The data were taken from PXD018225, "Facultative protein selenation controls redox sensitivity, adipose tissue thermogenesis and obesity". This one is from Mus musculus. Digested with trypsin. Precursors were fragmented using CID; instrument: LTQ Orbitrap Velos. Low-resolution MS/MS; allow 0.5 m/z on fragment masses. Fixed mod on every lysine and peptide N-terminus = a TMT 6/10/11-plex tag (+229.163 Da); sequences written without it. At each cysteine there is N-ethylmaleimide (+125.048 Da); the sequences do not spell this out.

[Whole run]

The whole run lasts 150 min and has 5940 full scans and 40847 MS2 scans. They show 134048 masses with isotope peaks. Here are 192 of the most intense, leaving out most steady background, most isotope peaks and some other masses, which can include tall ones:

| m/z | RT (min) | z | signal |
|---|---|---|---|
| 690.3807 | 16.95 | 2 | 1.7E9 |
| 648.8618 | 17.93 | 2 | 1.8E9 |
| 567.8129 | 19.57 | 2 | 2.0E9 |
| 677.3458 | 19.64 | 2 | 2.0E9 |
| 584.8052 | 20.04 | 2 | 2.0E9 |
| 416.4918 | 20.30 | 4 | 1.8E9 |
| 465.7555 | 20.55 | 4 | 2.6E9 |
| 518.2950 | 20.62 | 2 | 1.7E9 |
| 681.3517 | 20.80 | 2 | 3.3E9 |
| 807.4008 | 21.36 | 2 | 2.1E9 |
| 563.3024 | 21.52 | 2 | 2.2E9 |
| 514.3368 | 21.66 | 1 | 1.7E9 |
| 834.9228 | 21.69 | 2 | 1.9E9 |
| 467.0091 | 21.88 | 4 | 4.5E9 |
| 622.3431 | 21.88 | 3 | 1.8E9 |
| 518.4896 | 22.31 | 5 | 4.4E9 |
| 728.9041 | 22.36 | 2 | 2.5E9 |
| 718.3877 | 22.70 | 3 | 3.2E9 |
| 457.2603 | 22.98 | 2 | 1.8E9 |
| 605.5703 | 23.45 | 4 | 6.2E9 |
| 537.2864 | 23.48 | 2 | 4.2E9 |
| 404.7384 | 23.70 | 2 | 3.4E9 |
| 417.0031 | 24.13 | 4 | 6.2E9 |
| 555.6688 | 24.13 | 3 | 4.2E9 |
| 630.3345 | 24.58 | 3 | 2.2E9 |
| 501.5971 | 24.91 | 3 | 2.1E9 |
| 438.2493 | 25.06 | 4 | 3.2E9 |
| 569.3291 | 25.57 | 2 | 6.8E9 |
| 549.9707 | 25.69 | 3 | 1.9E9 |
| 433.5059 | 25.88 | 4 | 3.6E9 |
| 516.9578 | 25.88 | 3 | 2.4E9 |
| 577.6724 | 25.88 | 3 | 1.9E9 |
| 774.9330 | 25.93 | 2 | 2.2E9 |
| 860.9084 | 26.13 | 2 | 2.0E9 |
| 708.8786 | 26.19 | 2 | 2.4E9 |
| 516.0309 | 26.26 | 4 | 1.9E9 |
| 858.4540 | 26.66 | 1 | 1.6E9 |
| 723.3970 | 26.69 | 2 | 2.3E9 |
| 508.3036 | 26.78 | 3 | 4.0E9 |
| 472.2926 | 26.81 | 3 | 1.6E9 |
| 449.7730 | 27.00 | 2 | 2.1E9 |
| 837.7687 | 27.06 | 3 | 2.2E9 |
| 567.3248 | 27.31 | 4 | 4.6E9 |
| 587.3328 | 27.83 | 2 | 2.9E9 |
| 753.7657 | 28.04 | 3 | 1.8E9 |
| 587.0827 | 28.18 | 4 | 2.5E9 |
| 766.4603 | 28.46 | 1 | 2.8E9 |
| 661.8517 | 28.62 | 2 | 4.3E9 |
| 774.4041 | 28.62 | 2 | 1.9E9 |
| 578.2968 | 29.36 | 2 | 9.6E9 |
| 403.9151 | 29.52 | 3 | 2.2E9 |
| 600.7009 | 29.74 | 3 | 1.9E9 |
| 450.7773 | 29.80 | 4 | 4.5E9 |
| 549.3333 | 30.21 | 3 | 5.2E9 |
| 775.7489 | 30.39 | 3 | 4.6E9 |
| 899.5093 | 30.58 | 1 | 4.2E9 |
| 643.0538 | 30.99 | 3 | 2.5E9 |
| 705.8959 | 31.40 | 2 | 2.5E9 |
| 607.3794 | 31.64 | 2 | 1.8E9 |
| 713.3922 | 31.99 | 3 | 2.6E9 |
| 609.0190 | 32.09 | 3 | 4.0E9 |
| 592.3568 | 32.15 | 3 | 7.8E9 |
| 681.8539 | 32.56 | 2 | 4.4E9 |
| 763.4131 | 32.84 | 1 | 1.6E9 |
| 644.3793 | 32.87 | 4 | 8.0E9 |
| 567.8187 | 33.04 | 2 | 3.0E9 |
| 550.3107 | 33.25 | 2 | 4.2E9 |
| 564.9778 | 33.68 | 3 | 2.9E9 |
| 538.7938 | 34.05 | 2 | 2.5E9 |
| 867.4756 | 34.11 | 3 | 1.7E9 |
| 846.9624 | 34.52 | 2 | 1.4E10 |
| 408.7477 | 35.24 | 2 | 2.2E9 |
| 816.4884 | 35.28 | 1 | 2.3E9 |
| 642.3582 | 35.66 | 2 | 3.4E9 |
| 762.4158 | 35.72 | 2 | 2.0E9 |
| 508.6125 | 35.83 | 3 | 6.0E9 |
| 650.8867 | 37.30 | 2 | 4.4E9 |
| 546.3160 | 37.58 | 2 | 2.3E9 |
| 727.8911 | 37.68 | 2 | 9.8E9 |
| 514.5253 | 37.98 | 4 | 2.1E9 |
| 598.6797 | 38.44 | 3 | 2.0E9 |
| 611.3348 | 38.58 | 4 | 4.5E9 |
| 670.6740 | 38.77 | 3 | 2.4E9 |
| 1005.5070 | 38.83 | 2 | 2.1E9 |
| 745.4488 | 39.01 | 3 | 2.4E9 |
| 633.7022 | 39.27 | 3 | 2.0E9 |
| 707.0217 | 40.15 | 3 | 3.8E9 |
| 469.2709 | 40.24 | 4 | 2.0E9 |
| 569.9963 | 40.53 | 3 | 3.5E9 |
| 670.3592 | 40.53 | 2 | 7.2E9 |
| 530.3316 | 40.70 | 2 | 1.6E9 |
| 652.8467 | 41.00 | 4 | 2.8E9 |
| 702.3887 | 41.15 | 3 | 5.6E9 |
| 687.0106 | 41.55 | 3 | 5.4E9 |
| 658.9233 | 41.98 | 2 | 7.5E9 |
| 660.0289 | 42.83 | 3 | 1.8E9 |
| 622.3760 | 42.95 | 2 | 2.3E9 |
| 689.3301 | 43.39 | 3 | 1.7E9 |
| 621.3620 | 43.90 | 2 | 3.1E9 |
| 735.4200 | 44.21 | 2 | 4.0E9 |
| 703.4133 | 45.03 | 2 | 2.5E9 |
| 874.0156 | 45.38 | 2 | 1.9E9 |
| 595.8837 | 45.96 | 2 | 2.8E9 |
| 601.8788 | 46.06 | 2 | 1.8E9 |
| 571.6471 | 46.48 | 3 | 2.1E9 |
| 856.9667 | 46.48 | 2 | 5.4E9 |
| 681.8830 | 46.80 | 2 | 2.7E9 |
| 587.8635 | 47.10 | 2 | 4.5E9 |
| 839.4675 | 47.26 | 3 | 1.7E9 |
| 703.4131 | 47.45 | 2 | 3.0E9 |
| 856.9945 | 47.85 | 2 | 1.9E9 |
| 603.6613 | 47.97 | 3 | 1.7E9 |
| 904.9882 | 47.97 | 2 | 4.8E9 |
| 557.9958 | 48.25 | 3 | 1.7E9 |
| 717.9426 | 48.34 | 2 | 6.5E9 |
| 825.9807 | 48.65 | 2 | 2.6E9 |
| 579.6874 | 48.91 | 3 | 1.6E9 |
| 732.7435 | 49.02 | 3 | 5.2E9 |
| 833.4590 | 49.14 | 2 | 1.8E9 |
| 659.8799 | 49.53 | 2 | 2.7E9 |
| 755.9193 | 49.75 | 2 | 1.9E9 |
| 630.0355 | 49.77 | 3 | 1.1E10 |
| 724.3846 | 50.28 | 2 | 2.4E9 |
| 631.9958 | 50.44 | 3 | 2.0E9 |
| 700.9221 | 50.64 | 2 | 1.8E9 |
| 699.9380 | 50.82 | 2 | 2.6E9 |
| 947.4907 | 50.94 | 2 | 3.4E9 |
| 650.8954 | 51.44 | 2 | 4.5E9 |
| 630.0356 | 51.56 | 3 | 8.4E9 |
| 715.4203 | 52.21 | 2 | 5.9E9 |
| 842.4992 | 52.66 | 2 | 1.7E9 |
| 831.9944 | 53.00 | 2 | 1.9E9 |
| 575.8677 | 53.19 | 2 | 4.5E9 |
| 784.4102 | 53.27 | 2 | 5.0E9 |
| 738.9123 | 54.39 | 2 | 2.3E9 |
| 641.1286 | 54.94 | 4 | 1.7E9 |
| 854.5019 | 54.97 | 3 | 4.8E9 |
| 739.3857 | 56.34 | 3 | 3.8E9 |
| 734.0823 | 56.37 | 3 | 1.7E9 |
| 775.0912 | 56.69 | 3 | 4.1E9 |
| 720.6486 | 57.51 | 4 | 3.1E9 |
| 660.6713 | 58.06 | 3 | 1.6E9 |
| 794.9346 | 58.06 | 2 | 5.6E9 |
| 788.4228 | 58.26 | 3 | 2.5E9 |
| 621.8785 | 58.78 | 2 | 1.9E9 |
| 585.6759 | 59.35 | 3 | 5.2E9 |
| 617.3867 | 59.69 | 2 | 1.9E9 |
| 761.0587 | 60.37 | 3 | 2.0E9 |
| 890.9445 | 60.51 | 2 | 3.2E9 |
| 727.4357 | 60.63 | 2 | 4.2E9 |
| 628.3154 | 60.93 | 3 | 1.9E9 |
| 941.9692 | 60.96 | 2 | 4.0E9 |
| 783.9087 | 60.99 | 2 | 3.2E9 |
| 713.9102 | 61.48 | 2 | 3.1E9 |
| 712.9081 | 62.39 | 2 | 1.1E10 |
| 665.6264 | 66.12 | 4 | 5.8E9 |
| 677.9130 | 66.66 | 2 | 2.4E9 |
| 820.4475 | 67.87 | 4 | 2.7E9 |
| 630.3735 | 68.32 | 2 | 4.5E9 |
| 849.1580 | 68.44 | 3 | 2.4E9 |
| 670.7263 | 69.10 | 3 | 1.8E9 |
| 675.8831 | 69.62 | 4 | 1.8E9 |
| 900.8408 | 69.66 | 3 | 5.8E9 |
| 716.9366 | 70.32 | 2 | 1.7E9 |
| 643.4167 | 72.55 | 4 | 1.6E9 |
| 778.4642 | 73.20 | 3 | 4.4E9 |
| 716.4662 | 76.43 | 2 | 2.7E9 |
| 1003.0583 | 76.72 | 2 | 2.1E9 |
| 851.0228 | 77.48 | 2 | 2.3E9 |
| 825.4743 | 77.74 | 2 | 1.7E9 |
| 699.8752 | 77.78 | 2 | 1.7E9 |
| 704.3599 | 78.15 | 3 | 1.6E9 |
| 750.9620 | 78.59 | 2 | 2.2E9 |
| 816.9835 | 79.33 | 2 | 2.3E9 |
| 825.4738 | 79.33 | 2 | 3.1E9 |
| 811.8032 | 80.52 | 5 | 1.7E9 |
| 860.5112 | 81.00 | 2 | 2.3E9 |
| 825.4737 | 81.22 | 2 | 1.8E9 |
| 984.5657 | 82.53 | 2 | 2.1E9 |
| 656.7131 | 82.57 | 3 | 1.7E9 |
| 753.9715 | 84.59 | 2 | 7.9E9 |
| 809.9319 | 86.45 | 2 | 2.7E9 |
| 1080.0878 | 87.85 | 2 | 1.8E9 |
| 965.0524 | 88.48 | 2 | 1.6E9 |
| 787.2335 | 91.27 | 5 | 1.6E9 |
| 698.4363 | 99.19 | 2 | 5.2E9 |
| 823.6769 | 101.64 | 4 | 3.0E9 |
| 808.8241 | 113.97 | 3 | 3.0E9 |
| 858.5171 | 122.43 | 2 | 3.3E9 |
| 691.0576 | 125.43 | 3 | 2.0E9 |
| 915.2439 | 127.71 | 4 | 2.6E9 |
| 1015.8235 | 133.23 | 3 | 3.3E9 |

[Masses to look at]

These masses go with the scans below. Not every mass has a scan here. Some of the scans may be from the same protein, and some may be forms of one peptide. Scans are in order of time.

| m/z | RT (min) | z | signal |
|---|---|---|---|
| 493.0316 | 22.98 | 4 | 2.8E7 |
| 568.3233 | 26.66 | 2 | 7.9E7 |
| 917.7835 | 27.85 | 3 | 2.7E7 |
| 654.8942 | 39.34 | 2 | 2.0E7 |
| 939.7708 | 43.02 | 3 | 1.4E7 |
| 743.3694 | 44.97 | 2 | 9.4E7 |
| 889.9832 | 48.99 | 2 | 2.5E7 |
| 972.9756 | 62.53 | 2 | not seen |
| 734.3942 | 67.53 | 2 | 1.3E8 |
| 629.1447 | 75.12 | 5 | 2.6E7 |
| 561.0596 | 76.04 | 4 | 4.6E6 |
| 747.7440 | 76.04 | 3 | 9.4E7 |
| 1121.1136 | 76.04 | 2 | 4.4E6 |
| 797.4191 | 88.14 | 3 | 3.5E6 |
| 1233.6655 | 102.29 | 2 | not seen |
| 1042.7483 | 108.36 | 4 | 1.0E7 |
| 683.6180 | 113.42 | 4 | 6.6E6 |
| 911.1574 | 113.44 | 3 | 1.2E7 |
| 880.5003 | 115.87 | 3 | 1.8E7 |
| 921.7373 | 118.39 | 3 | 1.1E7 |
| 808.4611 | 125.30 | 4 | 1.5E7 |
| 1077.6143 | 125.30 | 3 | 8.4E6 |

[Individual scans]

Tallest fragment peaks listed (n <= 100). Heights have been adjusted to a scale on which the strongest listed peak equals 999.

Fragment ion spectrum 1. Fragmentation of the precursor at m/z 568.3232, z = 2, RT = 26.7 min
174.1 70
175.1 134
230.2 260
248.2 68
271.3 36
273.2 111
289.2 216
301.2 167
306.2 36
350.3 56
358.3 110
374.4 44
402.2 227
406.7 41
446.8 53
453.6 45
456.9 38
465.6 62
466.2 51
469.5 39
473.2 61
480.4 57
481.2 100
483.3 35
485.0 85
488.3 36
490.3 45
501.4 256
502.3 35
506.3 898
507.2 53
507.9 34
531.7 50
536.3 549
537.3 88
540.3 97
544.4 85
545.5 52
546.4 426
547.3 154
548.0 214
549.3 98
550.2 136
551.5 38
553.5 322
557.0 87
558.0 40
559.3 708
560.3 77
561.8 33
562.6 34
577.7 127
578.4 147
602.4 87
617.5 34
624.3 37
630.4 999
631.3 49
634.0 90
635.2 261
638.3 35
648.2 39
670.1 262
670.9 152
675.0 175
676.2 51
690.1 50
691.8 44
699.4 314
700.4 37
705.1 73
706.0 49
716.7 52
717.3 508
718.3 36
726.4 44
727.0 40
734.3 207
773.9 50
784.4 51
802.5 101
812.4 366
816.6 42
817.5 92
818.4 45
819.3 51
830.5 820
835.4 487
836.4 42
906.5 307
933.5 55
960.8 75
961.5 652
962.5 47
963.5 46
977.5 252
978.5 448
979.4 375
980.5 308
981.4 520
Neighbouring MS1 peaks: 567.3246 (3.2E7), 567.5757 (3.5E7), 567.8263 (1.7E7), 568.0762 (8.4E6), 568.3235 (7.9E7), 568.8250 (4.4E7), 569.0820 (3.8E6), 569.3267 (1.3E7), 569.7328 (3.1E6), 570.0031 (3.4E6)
Candidate peptides:
1. ATVESIMR (99%)
Matched peaks: b4 630.4, y4 506.3, b6 830.5, parent-18^2+ 559.3, b7 961.5, b5 717.3, y7 835.4, b6-18 812.4, y5 635.2, b3 501.4, b2 402.2, y2-17 289.2, y6 734.3, b1 301.2, y1 175.1, a1 273.2, a4 602.4, a7 933.5, y4 13C 507.2, b4 13C 631.3, b7 13C 962.5, y7 13C 836.4, b5 13C 718.3, y2 306.2, y4-18 488.3, b3-18 483.3, b3 13C 502.3

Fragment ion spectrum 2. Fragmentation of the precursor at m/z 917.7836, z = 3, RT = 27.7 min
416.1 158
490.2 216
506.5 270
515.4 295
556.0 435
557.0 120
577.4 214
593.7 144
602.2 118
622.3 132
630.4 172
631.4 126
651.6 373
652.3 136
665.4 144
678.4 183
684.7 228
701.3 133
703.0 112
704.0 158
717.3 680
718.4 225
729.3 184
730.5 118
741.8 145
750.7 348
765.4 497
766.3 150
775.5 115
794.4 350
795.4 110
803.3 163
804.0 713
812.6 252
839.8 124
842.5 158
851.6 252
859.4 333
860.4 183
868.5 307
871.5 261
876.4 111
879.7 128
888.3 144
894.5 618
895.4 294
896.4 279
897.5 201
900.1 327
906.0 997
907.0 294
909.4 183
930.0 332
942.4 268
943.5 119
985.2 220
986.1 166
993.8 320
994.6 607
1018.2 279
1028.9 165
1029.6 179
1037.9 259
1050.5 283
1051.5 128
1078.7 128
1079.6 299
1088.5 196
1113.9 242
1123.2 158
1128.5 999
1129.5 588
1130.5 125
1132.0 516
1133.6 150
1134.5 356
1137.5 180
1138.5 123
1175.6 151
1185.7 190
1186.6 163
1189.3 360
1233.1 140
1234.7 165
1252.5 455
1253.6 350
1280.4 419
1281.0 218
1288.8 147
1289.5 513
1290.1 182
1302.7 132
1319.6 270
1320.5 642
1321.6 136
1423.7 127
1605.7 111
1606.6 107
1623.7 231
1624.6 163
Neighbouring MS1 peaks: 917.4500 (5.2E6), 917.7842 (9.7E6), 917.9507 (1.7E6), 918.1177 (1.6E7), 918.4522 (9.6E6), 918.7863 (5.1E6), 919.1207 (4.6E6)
Candidate peptides:
1. SANQSPQSVGGSGIDSGVESTSDSLR (99%)
Matched peaks: b9 1128.5, b5 717.3, y8 894.5, b9 13C 1129.5, b22^2+ 1132.0, b25^2+ 1289.5, y7 765.4, y12 1252.5, b25-18^2+ 1280.4, b23^2+ 1189.3, y12 13C 1253.6, b14^2+ 750.7, b19^2+ or y9 993.8, y8 13C 895.4, y10 1050.5, y21^2+ 1018.2, b7 942.4, y17^2+ 812.6, b16^2+ 851.6, y17 1623.7, b5 13C 718.4, y4 490.2, y5 577.4, b10 1185.7, y6 678.4, y11 1137.5, b8 1029.6, b4 630.4, b10 13C 1186.6, y17 13C 1624.6, y7 13C 766.3, y10 13C 1051.5, y11 13C 1138.5, b7 13C 943.5, y8-18 876.4

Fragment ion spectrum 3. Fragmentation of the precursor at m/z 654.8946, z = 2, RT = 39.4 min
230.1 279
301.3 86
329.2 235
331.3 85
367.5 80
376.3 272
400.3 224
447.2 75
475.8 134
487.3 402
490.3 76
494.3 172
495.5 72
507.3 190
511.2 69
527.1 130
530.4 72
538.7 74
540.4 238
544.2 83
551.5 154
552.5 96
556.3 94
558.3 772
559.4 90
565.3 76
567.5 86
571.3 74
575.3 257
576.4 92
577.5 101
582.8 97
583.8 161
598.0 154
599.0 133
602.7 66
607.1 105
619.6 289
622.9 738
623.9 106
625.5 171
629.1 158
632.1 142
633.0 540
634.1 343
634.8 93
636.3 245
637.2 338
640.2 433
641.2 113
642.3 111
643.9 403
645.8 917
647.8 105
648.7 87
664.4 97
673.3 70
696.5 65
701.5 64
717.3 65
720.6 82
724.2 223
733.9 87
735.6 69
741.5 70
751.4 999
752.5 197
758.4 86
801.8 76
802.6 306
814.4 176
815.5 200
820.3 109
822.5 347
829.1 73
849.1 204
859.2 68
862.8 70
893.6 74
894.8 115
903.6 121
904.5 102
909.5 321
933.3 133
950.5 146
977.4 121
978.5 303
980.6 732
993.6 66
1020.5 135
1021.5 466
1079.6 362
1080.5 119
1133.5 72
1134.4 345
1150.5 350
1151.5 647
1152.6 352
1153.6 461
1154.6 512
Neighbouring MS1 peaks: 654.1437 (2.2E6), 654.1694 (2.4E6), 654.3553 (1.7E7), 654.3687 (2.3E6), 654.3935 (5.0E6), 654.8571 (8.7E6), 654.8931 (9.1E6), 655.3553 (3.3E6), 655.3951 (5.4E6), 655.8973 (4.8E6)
Candidate peptides:
1. VASAPFMK (98%)
Matched peaks: y4 751.4, parent-18^2+ 645.8, b4 558.3, y7 980.6, b3 487.3, y5 822.5, y6 909.5, b6 802.6, y1 376.3, b4-18 540.4, b1 329.2, b2 400.3, y4 13C 752.5, y2 507.3, b4 13C 559.4, a1 301.3, y2-17 490.3, a4 530.4

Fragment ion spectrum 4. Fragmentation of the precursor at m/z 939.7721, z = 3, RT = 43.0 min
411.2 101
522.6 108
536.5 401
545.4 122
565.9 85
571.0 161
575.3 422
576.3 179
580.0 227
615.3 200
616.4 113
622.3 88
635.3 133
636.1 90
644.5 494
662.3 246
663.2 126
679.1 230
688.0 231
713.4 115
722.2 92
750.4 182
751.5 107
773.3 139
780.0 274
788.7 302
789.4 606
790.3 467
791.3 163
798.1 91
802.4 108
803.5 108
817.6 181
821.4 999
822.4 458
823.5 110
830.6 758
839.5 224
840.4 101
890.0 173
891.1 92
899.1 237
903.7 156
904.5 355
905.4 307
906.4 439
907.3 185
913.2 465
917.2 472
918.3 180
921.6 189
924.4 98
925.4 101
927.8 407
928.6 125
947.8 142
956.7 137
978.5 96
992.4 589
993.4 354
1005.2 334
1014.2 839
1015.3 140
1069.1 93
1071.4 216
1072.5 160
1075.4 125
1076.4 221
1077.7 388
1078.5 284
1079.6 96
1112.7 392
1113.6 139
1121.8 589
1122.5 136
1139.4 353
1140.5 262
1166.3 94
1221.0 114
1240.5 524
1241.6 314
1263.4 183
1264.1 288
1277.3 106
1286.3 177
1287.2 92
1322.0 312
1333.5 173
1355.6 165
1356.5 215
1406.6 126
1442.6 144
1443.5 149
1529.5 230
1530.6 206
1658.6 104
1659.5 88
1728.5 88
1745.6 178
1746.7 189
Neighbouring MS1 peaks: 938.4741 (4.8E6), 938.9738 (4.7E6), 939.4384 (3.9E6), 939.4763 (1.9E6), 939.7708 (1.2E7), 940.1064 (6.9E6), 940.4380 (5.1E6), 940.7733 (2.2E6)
Candidate peptides:
1. MNFQAIHSESSDTFSDQSPTMAR as its M+1 isotope (99%)
Matched peaks: b5 821.4, b16^2+ 1014.2, b12^2+ 789.4, y9 992.4, b18^2+ 1121.8, y11 1240.5, b9^2+ 644.5, y7 790.3, b14^2+ 913.2, b5 13C 822.4, y5 575.3, b7^2+ 536.5, b17^2+ 1077.7, y9 13C 993.4, y10 1139.4, y11 13C 1241.6, b22^2+ 1322.0, y10 13C 1140.5, y6 662.3, b10^2+ 688.0, y14 1529.5, b8^2+ 580.0, b13^2+ 839.5, y14 13C 1530.6, y16 13C 1746.7, b4 750.4, y5 13C 576.3, y16 1745.6, b21^2+ 1286.3, y12 1355.6, y7 13C 791.3, y13 1442.6, y7-17 773.3, b15^2+ 956.7, y6 13C 663.2, b20^2+ 1221.0, b4 13C 751.5, b3 622.3

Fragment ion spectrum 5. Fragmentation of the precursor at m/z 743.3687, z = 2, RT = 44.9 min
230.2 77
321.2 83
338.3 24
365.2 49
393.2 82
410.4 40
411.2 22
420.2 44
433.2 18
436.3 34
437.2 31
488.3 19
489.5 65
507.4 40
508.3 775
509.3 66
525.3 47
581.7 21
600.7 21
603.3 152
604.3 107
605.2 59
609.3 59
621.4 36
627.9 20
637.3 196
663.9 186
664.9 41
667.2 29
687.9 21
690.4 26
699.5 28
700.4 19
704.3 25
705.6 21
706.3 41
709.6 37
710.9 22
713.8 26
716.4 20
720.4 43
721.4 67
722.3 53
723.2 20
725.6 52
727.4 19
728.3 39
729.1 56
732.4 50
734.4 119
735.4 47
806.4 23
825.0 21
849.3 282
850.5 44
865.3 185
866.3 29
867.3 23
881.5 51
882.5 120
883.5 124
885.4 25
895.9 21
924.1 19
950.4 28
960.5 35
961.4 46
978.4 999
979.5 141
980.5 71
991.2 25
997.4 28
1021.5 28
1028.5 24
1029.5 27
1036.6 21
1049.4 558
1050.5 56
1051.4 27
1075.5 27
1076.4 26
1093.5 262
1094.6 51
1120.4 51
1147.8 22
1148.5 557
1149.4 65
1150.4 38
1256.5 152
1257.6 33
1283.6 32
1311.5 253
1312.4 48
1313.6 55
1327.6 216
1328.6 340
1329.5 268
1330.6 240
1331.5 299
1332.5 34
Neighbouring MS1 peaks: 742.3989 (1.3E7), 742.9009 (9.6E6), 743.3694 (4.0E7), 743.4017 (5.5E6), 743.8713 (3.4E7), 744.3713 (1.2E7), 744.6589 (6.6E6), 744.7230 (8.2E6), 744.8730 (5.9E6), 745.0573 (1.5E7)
Candidate peptides:
1. YDECLAVYR (99%)
Matched peaks: y7 978.4, y4 or b2 508.3, b6 1049.4, b7 1148.5, y6 849.3, y8 1093.5, b8 1311.5, b3 637.3, b4 865.3, y7 13C 979.5, parent-18^2+ 734.4, y2-17 321.2, b1 393.2, b7 13C 1149.4, a3 609.3, b6 13C 1050.5, y8 13C 1094.6, a1 365.2, b8 13C 1312.4, y6 13C 850.5, y3-17 420.2, y5 621.4, b4 13C 866.3, a6 1021.5, a5 950.4, y8-18 1075.5, y2 338.3

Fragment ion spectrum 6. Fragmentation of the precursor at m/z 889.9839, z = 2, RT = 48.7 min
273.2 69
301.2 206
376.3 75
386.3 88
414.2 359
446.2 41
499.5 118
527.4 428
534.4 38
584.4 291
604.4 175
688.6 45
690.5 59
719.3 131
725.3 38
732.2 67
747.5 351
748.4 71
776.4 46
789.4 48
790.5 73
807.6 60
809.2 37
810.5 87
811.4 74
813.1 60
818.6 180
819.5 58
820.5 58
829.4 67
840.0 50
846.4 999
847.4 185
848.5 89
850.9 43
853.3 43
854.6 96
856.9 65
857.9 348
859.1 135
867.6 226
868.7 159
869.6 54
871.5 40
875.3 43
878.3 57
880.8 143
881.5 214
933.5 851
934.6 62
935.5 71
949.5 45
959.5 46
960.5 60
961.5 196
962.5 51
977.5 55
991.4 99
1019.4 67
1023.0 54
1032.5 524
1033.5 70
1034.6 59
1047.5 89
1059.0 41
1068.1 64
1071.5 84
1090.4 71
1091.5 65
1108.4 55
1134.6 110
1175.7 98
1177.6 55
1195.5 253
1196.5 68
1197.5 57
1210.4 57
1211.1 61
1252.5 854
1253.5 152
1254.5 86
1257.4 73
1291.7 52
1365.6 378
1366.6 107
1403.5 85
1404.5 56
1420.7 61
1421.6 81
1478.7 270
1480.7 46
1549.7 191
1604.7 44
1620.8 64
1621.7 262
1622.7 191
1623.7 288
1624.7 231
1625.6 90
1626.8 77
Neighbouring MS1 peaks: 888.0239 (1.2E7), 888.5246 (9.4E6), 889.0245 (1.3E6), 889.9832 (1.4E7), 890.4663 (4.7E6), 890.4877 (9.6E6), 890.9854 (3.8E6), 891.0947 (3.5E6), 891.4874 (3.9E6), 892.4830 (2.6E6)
Candidate peptides:
1. ALLGYADNQCK (99%)
Matched peaks: y4 846.4, y8 1252.5, b7 933.5, y6 1032.5, b3 527.4, y9 1365.6, b2 414.2, b5 747.5, b4 584.4, y10 1478.7, y7 1195.5, b1 301.2, y5 961.5, y4 13C 847.4, b6 818.6, y2 604.4, y8 13C 1253.5, parent-18^2+ 880.8, a3 499.5, y9 13C 1366.6, b9 1175.7, b8 1047.5, a2 386.3, b10 1403.5, y1 376.3, a6 790.5, b5 13C 748.4, y6 13C 1033.5, a1 273.2, y7 13C 1196.5, y4-17 829.4, y3 732.2, b7 13C 934.6, b6 13C 819.5, b10 13C 1404.5, y7-18 1177.6, y5 13C 962.5

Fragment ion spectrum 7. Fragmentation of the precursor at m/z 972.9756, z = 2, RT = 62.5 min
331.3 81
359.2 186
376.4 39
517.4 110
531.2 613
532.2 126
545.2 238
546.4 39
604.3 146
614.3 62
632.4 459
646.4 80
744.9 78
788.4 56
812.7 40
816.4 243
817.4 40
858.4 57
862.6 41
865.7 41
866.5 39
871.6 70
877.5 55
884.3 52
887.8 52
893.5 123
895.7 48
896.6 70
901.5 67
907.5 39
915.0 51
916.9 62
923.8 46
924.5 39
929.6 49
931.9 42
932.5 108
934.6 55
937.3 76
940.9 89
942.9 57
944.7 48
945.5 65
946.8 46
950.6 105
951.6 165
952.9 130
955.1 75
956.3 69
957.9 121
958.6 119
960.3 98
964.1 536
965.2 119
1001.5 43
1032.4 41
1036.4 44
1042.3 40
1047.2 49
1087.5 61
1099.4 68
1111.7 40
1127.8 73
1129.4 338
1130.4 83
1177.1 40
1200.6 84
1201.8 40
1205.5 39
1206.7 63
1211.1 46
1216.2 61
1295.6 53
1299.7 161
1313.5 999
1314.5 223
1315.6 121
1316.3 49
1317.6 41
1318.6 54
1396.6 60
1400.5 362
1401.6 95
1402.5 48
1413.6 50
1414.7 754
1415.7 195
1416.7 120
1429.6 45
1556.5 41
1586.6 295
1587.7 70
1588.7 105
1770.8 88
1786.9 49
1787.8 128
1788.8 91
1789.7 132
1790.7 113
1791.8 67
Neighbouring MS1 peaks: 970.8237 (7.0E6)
Candidate peptides:
1. EWSPSPSSLVDCQR (99%)
Matched peaks: y11 1313.5, b11 1414.7, y3 531.2, parent-18^2+ 964.1, b3 632.4, y12 1400.5, y9 1129.4, y13 1586.6, b5 816.4, b2 545.2, y11 13C 1314.5, b11 13C 1415.7, b1 359.2, b10 1299.7, a3 604.3, y3 13C 532.2, a2 517.4, y12 13C 1401.6, b13 1770.8, b9 1200.6, y9 13C 1130.4, a1 331.3, y4 646.4, y13 13C 1587.7, y7 945.5, b3-18 614.3, b8 1087.5, b11-18 1396.6, y6 858.4, a5 788.4, y11-18 1295.6, y8 1032.4, b5 13C 817.4, b2 13C 546.4

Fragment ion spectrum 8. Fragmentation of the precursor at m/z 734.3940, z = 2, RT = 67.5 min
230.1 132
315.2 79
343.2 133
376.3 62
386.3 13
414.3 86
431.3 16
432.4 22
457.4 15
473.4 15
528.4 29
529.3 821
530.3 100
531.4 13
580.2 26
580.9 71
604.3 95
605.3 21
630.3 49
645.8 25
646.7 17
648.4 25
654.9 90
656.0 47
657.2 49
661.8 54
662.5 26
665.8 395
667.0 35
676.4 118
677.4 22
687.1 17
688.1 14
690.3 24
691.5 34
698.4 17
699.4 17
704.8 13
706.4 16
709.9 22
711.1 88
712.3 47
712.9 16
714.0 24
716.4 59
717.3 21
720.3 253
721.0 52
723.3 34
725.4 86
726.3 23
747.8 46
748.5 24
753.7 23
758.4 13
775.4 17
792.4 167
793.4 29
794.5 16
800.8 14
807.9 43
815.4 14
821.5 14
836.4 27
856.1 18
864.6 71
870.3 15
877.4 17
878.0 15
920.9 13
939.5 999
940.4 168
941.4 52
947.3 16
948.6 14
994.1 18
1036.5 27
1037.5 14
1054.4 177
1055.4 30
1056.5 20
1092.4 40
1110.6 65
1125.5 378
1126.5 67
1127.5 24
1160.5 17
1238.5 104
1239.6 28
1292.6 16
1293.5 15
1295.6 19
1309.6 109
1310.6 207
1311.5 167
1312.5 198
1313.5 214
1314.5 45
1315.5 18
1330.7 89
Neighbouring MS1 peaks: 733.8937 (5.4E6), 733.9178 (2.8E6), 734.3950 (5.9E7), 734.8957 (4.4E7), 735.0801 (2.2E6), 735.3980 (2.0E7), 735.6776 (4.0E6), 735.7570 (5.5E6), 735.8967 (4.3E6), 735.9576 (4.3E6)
Candidate peptides:
1. IADFGMCK (50%)
2. LADFGMCK (50%)
The sequence fits with Ile and with Leu.
Matched peaks (top candidate): y5 939.5, b3 529.3, y7 1125.5, y6 1054.4, y5 13C 940.4, y4 792.4, b1 343.2, b4 676.4, b3 13C 530.3, y2 604.3, b2 414.3, parent-18^2+ 725.4, a1 315.2, b6 864.6, y7 13C 1126.5, y1 376.3, b7 1092.4, y6 13C 1055.4, y4 13C 793.4, y6-18 1036.5, a6 836.4, a4 648.4, b4 13C 677.4, y2 13C 605.3

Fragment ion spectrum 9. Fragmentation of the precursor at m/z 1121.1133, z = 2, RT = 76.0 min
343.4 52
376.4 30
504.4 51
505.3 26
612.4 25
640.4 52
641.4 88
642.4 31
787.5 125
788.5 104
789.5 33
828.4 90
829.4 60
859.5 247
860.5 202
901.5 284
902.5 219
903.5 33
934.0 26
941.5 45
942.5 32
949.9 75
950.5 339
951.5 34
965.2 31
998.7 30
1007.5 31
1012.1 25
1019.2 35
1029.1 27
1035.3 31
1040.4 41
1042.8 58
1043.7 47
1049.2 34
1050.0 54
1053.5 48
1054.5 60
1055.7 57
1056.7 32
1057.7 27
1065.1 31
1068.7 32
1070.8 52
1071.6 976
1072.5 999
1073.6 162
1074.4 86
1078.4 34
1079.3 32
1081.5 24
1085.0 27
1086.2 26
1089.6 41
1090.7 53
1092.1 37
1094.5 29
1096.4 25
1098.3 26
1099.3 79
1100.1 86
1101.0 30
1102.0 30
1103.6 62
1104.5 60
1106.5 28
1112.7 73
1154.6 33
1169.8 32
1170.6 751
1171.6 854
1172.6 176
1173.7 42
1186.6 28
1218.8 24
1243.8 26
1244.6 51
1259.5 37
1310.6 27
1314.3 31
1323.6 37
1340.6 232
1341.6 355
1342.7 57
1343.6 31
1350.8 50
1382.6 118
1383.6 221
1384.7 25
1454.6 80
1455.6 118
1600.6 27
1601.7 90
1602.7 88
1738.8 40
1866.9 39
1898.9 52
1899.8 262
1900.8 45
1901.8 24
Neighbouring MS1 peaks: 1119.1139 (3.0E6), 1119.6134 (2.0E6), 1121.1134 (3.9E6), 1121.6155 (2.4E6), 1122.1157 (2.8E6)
Candidate peptides:
1. LPSLFNPGDPDAFHQK (99%)
Matched peaks: y7 1071.6, b9 1170.6, b6 901.5, y5 859.5, y10 1340.6, b5 787.5, b11 1382.6, y12 1601.7, y3 641.4, y12 13C 1602.7, y11 1454.6, y15^2+ 949.9, y7-17 1054.5, b1 343.4, b4 640.4, y15 1898.9, y2 504.4, y7-18 1053.5, y10-17 1323.6, y3 13C 642.4, y1 376.4, b7 998.7, y8 1186.6, a4 612.4

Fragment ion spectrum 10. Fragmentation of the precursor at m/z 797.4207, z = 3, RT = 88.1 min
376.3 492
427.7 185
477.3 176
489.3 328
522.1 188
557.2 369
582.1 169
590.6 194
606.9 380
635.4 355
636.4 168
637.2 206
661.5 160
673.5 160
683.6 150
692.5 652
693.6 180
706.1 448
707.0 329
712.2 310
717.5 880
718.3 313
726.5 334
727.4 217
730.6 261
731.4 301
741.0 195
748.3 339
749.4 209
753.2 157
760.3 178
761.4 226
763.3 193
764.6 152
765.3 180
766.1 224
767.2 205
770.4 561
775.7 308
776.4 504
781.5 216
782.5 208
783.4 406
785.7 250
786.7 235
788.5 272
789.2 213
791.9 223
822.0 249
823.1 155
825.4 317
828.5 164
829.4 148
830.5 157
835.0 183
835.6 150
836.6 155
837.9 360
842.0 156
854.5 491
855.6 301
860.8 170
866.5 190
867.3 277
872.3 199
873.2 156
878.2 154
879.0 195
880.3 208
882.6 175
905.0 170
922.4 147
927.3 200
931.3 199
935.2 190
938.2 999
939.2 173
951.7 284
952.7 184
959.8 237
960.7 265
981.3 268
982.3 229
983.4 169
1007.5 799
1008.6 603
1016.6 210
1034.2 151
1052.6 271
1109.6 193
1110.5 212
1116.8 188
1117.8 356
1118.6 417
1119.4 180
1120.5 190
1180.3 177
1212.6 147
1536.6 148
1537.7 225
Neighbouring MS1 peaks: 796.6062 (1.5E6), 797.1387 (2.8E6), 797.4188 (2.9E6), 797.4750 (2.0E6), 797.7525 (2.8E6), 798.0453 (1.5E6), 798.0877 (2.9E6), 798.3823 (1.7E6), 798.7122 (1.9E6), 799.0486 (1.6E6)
Candidate peptides:
1. EYLLSGDISEAEHCLK (99%)
Matched peaks: y3 717.5, b7 1007.5, y9^2+ 692.5, b7 13C 1008.6, y1 376.3, y4 854.5, b13^2+ 837.9, b3 635.4, b4 748.3, y2 489.3, y3 13C 718.3, y4 13C 855.6, b14^2+ 951.7, y12^2+ 822.0, y15^2+ 1016.6, b4 13C 749.4, y14^2+ 935.2, b3 13C 636.4, b13-18^2+ 828.5

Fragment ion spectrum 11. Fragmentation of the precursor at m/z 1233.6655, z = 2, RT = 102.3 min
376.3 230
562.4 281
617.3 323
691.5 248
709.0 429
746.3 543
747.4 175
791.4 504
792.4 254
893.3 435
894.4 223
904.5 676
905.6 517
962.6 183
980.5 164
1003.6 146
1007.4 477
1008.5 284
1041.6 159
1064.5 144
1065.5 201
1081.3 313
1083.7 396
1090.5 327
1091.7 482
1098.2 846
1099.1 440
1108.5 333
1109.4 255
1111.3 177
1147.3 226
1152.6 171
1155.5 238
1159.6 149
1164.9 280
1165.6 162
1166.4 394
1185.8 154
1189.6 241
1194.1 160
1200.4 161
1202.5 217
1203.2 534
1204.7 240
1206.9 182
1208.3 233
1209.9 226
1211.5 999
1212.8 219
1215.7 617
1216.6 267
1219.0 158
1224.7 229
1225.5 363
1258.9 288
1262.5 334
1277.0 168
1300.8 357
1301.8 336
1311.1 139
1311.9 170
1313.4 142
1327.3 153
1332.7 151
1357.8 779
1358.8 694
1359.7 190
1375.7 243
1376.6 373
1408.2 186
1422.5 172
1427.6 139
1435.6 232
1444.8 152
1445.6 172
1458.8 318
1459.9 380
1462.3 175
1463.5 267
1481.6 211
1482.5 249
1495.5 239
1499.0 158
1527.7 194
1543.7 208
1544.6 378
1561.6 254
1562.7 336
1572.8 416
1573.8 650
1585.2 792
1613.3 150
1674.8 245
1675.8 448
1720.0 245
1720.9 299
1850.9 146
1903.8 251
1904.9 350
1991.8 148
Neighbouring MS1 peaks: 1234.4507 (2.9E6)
Candidate peptides:
1. EEEEFNTGPLSVLTQSVK as its M+1 isotope (65%)
2. EEEEFNTGPLSVLTQ(deam)SVK (20%)
Either deamidation, or the instrument picked a heavier isotope.
Matched peaks (top candidate): y11 1357.8, y11 13C 1358.8, y6 904.5, b4 746.3, y5 791.4, b6 1007.4, b5 893.3, y13 1572.8, b12-17 1544.6, y10 1300.8, b15 13C 1904.9, y10 13C 1301.8, b9 1262.5, b7 1108.5, b7-18 or y8 1090.5, b3 617.3, y12 1458.8, y14 13C 1720.9, b6 13C 1008.5, y3 562.4, b7 13C 1109.4, y5 13C 792.4, b12 1561.6, b15 1903.8, b13 1674.8, y14 1720.0, b10 1375.7, y1 376.3, b5 13C 894.4, b12-18 1543.7, b4 13C 747.4, b11-17 1445.6, b8 1165.6, y7 1003.6

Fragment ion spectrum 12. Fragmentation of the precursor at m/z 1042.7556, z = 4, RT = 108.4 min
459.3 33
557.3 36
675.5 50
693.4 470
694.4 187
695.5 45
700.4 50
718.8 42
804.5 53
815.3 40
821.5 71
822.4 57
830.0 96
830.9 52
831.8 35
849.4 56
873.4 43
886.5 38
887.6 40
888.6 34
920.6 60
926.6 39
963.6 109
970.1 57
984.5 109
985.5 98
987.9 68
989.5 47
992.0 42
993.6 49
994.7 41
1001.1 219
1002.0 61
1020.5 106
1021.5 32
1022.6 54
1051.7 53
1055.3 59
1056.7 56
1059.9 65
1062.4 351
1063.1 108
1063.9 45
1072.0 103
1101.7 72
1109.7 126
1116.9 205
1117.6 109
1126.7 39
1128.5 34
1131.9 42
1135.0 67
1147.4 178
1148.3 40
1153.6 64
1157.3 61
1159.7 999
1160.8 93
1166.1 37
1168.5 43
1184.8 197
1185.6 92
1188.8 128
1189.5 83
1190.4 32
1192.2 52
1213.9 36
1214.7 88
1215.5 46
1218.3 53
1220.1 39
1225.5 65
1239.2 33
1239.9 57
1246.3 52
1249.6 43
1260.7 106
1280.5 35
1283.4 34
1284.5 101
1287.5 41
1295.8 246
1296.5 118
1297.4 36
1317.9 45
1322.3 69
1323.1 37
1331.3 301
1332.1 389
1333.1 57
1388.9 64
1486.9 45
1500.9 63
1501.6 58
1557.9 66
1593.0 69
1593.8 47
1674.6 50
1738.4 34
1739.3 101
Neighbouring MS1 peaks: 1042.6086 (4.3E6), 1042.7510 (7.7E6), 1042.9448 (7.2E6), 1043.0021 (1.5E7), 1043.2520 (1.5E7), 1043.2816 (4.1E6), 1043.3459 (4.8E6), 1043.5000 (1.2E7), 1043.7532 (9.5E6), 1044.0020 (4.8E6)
Candidate peptides: unknown

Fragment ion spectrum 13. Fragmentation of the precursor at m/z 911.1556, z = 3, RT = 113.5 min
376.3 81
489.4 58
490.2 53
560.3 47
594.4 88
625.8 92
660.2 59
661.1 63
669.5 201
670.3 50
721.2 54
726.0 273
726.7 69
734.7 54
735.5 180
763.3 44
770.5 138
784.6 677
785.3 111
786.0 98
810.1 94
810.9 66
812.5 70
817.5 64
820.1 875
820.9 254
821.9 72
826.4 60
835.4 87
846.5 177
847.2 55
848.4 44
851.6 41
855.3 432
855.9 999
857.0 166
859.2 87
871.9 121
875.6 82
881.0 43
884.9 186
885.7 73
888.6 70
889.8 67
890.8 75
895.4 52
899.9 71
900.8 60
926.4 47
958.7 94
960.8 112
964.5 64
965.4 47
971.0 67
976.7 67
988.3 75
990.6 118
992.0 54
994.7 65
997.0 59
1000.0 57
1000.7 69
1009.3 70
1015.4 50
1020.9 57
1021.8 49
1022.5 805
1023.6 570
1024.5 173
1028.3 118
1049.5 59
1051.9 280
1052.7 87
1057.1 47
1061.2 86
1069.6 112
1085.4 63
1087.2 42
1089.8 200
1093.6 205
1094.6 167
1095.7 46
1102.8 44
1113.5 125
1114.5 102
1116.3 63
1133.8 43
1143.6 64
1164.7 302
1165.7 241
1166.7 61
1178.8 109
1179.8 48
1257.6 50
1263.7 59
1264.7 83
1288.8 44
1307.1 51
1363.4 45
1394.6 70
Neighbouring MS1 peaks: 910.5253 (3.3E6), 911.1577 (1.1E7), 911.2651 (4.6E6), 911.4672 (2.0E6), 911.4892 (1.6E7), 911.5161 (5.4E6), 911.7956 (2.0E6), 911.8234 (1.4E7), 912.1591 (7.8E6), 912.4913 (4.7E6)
Candidate peptides:
1. EQPLEMGVHSMVAAPLSMFAK (99%)
Matched peaks: b14^2+ 855.9, b13^2+ 820.1, y7 1022.5, b12^2+ 784.6, y7 13C 1023.6, y9 1164.7, b11-18^2+ 726.0, y9 13C 1165.7, y8 1093.6, b10^2+ 669.5, b14-18^2+ 846.5, y8 13C 1094.6, b8 1113.5, b18^2+ 1069.6, b16^2+ 960.8, b20^2+ 1178.8, b8 13C 1114.5, y13^2+ 810.1, b9^2+ 625.8, y3 594.4, y1 376.3, y5 812.5, b5 826.4, y10 1263.7

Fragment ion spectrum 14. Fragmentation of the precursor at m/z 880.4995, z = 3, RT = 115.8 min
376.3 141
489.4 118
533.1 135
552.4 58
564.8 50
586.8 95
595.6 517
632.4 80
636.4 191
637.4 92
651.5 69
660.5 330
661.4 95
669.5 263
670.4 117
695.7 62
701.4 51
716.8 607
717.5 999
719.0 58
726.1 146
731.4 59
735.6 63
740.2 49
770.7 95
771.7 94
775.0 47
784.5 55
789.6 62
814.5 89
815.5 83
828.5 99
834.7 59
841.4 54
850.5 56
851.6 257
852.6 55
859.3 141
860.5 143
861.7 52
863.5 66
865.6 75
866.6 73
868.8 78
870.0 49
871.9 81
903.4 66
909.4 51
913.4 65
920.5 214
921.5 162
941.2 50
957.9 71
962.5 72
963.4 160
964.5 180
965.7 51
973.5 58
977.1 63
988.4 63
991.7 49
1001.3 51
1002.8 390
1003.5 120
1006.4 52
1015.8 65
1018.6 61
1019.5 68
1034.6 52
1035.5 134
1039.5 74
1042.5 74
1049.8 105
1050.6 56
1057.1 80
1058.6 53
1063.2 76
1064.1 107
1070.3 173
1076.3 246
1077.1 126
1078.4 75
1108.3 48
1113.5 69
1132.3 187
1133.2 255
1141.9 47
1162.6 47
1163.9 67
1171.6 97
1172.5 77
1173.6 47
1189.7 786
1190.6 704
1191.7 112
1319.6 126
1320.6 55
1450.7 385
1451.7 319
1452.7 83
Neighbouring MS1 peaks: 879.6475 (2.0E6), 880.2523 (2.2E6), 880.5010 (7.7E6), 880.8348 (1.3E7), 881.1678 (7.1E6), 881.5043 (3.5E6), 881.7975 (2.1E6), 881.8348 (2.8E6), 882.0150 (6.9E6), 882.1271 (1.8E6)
Candidate peptides:
1. STTISMITGDTIPTAGQVFLK (99%)
Matched peaks: y9 1189.7, y9 13C 1190.6, b12-18^2+ 716.8, y9^2+ 595.6, b18^2+ 1002.8, b12 1450.7, b11-18^2+ 660.5, b12 13C 1451.7, b11^2+ 669.5, b15-18^2+ 851.6, b19^2+ 1076.3, y6 920.5, y3 636.4, b7 963.4, b12^2+ 726.1, b15^2+ 860.5, y1 376.3, b11-18 1319.6, y2 489.4, y9-18 1171.6, y3 13C 637.4, b4 632.4, y9-18 13C 1172.5, y5 863.5, y4 735.6, y7-18 973.5, b6 850.5, b11-18 13C 1320.6, b5-18 701.4, y7 991.7

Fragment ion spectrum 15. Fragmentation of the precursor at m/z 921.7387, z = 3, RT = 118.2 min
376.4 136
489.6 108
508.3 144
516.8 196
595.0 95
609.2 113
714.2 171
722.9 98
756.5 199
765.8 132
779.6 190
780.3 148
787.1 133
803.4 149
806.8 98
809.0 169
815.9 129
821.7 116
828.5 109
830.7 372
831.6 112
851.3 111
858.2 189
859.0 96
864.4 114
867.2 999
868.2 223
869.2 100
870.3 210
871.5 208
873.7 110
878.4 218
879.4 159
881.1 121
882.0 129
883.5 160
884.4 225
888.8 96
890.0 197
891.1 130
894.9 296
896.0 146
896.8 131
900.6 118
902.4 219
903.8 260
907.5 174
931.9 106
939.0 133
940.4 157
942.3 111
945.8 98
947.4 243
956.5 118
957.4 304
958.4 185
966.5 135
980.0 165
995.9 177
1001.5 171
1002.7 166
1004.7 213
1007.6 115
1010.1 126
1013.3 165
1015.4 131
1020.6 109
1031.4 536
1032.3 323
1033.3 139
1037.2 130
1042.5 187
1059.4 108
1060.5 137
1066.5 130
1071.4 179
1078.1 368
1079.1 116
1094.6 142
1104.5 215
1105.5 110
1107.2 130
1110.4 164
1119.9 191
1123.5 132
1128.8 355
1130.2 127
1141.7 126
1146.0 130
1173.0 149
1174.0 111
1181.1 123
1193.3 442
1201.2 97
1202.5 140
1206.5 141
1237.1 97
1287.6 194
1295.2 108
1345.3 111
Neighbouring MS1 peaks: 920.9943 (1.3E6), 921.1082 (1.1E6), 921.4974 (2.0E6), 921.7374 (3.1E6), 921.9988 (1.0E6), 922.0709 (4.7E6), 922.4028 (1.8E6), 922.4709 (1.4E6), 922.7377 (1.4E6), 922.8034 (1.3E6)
Candidate peptides:
1. SHSCDFPCSDTFSNFTFWR (99%)
Matched peaks: y13^2+ 867.2, b6 1031.4, b11^2+ 830.7, b15^2+ 1078.1, b16^2+ 1128.8, b6 13C 1032.3, y7 957.4, b12^2+ 903.8, b13^2+ 947.4, b5 884.4, y8 1104.5, b14^2+ 1004.7, y6 870.3, y5 756.5, y7 13C 958.4, y14^2+ or y7-17 940.4, y3 508.3, y4 609.2, y8 13C 1105.5, b18^2+ 1295.2

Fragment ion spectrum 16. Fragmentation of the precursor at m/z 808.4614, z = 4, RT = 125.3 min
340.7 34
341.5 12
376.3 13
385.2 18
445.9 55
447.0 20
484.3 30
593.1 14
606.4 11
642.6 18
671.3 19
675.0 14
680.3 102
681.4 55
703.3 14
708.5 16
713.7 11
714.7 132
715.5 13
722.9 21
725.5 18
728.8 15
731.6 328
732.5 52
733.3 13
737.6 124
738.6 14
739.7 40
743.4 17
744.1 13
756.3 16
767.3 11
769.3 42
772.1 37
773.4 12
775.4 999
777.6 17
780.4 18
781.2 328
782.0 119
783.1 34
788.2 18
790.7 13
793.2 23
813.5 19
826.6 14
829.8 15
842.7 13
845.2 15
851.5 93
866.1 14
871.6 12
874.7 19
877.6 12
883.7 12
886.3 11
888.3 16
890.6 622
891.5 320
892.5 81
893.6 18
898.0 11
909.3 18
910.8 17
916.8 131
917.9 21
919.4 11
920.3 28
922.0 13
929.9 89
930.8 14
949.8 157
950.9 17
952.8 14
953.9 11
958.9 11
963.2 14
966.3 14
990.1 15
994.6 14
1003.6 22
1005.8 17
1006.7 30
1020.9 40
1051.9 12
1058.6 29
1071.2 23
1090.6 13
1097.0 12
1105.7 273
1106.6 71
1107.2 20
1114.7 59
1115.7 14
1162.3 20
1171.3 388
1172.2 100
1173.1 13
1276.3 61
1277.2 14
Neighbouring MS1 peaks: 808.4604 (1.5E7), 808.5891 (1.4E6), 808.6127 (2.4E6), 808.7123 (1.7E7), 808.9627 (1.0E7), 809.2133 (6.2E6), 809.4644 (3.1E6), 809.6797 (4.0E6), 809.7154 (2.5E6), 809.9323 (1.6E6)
Candidate peptides:
1. TIPGKVEFFSSEGSDTSIPIPVVPLR (99%)
Matched peaks: y7-18 775.4, y8 890.6, b18^2+ 1171.3, y8 13C 891.5, b17-18^2+ 1105.7, y6 680.3, y24^3+ 929.9, b20^2+ 1276.3, b17^2+ 1114.7, y6 13C 681.4, y8^2+ 445.9, b9^2+ 739.7, y6^2+ 340.7, y4 484.3, b16^2+ 1071.2, y9 1003.6, b18-18^2+ 1162.3

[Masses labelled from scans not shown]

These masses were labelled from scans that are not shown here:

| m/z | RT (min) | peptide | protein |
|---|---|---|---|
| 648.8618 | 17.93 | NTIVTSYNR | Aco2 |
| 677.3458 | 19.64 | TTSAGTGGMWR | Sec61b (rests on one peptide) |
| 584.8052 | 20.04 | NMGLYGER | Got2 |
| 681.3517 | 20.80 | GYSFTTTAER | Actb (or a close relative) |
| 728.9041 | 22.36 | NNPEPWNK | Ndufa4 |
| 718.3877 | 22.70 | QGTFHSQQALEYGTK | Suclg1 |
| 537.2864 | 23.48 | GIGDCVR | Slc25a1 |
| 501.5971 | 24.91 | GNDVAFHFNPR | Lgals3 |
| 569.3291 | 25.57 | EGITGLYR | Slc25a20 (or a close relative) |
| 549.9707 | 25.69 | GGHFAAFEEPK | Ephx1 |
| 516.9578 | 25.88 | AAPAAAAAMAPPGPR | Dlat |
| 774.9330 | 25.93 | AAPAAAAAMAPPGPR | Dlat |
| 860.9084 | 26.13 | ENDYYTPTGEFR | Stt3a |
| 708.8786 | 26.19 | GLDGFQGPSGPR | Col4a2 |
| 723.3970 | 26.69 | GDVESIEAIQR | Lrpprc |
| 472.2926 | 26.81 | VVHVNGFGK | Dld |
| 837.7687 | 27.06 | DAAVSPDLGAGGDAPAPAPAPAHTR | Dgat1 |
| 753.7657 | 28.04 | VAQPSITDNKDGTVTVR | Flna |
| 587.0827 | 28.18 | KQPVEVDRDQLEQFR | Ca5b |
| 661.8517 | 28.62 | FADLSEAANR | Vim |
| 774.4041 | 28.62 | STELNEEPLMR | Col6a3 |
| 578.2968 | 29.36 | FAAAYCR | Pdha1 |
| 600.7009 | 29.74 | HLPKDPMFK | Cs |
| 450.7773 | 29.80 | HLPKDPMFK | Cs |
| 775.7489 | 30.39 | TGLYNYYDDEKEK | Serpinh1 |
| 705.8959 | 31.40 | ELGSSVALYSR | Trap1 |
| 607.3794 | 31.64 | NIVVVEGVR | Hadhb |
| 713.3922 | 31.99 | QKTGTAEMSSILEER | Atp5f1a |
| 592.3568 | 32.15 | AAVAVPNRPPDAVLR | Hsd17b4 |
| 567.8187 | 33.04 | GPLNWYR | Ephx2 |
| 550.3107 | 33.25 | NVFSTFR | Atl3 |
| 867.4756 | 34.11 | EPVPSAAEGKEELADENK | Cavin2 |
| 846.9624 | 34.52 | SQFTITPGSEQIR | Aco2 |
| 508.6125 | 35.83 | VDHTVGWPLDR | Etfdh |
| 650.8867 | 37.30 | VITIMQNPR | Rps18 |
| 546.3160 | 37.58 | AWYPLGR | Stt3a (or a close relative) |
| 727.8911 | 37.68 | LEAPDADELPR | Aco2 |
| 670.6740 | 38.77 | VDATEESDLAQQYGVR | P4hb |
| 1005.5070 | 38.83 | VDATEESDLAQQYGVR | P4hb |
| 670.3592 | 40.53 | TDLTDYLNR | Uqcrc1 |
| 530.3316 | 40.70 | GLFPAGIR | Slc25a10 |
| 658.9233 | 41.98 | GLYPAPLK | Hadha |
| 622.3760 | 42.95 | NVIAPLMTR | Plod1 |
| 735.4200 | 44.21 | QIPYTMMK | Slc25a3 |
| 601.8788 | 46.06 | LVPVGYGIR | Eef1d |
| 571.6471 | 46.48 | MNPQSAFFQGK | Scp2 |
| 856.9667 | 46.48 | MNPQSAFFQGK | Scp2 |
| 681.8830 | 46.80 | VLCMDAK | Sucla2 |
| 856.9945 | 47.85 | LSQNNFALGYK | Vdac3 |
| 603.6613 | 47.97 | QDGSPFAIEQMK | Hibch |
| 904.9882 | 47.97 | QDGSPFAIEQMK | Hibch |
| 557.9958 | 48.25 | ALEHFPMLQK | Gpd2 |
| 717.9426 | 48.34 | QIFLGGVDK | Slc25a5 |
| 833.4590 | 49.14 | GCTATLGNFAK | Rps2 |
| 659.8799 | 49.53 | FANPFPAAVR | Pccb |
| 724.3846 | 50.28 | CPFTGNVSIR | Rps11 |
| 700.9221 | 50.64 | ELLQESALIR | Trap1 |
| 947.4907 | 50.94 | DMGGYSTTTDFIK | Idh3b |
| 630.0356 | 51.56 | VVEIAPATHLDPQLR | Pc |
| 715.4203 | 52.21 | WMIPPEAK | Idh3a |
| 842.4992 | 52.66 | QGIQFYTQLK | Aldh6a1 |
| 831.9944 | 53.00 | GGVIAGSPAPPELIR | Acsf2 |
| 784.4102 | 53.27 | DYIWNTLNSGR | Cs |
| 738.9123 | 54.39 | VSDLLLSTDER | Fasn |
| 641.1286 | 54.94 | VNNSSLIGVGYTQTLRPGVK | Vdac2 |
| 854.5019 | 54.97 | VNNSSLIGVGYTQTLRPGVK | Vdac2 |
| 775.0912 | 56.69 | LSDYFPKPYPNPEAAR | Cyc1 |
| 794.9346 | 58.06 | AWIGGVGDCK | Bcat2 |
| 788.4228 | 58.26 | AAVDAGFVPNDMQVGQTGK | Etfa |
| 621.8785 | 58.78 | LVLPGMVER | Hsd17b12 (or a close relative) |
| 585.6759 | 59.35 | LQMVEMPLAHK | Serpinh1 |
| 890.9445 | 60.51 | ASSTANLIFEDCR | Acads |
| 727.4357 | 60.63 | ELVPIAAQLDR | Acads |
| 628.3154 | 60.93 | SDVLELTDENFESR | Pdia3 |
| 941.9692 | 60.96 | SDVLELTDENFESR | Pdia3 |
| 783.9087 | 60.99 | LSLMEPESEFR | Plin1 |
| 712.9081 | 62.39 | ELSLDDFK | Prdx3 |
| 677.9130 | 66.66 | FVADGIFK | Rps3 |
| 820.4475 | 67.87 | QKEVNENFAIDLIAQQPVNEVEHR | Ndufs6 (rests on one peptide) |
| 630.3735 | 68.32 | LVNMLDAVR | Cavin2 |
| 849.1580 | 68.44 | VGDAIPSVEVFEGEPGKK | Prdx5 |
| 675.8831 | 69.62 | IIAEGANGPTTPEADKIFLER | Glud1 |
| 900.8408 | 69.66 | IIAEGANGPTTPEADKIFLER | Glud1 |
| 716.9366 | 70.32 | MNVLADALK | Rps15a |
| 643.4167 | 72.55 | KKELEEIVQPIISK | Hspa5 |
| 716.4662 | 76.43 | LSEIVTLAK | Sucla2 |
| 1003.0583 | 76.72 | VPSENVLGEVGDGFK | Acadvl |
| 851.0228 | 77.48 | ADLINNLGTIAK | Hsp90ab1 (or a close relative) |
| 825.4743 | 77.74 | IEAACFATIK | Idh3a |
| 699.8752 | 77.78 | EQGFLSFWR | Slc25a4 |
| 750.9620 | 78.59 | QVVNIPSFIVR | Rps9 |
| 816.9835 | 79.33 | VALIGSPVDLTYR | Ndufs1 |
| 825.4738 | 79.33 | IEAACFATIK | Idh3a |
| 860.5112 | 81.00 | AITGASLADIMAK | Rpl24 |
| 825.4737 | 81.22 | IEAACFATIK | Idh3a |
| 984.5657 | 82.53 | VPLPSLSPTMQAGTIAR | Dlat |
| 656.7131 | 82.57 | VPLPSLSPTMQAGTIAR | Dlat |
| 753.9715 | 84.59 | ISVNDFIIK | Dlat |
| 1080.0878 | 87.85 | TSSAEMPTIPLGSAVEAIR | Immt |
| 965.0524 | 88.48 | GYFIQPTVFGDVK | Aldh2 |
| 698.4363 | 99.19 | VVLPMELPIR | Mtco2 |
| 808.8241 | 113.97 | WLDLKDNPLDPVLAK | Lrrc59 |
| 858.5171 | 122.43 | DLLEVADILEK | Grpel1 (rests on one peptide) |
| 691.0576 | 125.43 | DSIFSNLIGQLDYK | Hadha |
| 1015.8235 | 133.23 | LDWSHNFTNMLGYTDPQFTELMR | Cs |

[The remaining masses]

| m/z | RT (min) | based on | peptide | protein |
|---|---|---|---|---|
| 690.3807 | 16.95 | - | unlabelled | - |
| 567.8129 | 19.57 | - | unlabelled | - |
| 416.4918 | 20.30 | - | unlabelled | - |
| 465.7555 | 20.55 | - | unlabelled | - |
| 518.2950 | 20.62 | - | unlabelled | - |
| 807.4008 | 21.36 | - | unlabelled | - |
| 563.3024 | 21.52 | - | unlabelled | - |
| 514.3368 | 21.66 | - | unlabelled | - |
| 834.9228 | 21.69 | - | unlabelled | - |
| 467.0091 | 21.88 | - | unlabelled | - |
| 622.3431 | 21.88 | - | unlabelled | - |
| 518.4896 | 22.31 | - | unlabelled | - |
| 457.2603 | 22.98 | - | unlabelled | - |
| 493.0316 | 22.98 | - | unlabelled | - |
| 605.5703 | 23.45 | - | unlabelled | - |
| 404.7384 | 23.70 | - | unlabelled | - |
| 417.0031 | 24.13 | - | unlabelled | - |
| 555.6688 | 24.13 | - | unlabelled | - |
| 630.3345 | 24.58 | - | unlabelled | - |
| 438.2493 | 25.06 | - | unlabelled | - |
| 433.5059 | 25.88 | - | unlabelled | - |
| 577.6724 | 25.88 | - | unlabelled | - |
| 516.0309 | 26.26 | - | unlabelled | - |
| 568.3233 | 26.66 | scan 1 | ATVESIMR | Lpin1 |
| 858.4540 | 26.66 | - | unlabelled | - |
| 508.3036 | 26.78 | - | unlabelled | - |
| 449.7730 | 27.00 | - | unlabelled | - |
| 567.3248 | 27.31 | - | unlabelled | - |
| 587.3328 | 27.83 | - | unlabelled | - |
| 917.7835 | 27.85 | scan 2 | SANQSPQSVGGSGIDSGVESTSDSLR | Lpin1 |
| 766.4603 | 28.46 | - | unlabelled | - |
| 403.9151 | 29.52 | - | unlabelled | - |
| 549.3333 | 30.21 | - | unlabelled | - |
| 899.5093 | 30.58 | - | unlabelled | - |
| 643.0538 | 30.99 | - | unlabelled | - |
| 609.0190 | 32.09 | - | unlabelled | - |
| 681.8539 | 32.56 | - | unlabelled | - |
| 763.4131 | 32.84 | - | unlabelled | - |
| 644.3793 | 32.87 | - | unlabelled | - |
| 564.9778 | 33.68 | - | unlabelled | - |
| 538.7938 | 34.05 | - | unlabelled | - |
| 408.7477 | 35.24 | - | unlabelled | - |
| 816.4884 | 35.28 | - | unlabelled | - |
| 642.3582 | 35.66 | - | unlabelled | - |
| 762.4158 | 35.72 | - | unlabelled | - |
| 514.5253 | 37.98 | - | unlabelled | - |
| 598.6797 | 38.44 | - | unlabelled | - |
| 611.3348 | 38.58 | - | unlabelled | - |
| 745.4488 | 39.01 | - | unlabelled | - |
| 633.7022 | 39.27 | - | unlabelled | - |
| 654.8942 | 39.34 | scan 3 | VASAPFMK | Abca9 |
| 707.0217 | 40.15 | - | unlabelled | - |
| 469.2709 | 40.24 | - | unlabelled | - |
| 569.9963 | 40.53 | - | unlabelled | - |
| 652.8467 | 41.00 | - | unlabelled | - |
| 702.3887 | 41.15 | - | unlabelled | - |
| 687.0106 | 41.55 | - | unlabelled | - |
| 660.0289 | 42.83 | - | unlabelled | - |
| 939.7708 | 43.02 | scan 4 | MNFQAIHSESSDTFSDQSPTMAR as its M+1 isotope | Lpin1 |
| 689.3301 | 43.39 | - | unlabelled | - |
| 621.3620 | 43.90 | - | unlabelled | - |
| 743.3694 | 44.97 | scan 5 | YDECLAVYR | Srp72 |
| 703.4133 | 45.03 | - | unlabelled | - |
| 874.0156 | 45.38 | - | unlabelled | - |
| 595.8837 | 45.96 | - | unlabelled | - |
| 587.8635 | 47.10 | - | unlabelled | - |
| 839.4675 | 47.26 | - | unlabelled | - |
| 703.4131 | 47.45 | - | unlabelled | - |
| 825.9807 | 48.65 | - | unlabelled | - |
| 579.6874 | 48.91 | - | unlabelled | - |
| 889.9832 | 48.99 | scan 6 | ALLGYADNQCK | Glod4 |
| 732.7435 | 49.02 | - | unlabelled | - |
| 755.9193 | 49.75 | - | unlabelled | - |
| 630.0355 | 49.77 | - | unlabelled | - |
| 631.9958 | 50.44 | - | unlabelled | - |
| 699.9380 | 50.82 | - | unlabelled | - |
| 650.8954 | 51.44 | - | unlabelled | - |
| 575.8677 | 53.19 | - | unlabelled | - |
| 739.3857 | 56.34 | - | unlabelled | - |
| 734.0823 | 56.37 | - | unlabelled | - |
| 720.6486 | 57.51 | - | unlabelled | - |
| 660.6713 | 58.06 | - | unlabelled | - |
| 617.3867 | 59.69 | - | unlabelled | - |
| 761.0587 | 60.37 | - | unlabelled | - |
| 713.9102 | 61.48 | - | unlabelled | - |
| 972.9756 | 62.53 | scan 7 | EWSPSPSSLVDCQR | Lpin1 |
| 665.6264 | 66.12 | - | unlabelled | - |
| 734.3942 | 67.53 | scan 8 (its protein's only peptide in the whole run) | IADFGMCK (I or L uncertain) | Prkca (or a close relative) (rests on one peptide) |
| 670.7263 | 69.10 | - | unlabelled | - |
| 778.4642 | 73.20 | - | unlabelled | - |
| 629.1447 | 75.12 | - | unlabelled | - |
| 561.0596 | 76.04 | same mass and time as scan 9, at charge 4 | LPSLFNPGDPDAFHQK | Cog2 |
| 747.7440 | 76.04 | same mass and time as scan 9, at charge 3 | LPSLFNPGDPDAFHQK | Cog2 |
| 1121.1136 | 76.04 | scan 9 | LPSLFNPGDPDAFHQK | Cog2 |
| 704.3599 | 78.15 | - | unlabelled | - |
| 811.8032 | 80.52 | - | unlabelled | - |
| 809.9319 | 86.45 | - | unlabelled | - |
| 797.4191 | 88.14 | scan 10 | EYLLSGDISEAEHCLK | Pdcd4 |
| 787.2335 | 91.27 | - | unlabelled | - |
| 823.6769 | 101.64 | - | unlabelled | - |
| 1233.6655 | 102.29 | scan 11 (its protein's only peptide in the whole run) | EEEEFNTGPLSVLTQSVK as its M+1 isotope (uncertain) | Snrpd2 (rests on one peptide) |
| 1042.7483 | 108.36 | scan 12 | unlabelled | - |
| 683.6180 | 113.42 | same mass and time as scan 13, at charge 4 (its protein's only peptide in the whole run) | EQPLEMGVHSMVAAPLSMFAK | Taf2 (rests on one peptide) |
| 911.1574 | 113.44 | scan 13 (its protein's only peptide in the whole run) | EQPLEMGVHSMVAAPLSMFAK | Taf2 (rests on one peptide) |
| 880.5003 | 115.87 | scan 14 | STTISMITGDTIPTAGQVFLK | Abca9 |
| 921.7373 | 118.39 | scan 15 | SHSCDFPCSDTFSNFTFWR | Lpin1 |
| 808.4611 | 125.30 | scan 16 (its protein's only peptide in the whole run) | TIPGKVEFFSSEGSDTSIPIPVVPLR | Chsy1 (rests on one peptide) |
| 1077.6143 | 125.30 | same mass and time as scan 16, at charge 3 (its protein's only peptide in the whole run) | TIPGKVEFFSSEGSDTSIPIPVVPLR | Chsy1 (rests on one peptide) |
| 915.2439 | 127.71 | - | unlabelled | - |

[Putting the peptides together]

- Scans 1, 2, 4, 7 and 15: 5 peptides of Phosphatidate phosphatase LPIN1 (Lpin1, Q91ZP3). These scans cover residues 235-248, 339-361, 468-493, 570-577 and 890-908 of its 924 residues.
- Scans 3 and 14: 2 peptides of ATP-binding cassette sub-family A member 9 (Abca9, Q8K449). These scans cover residues 94-101 and 1332-1352 of its 1623 residues.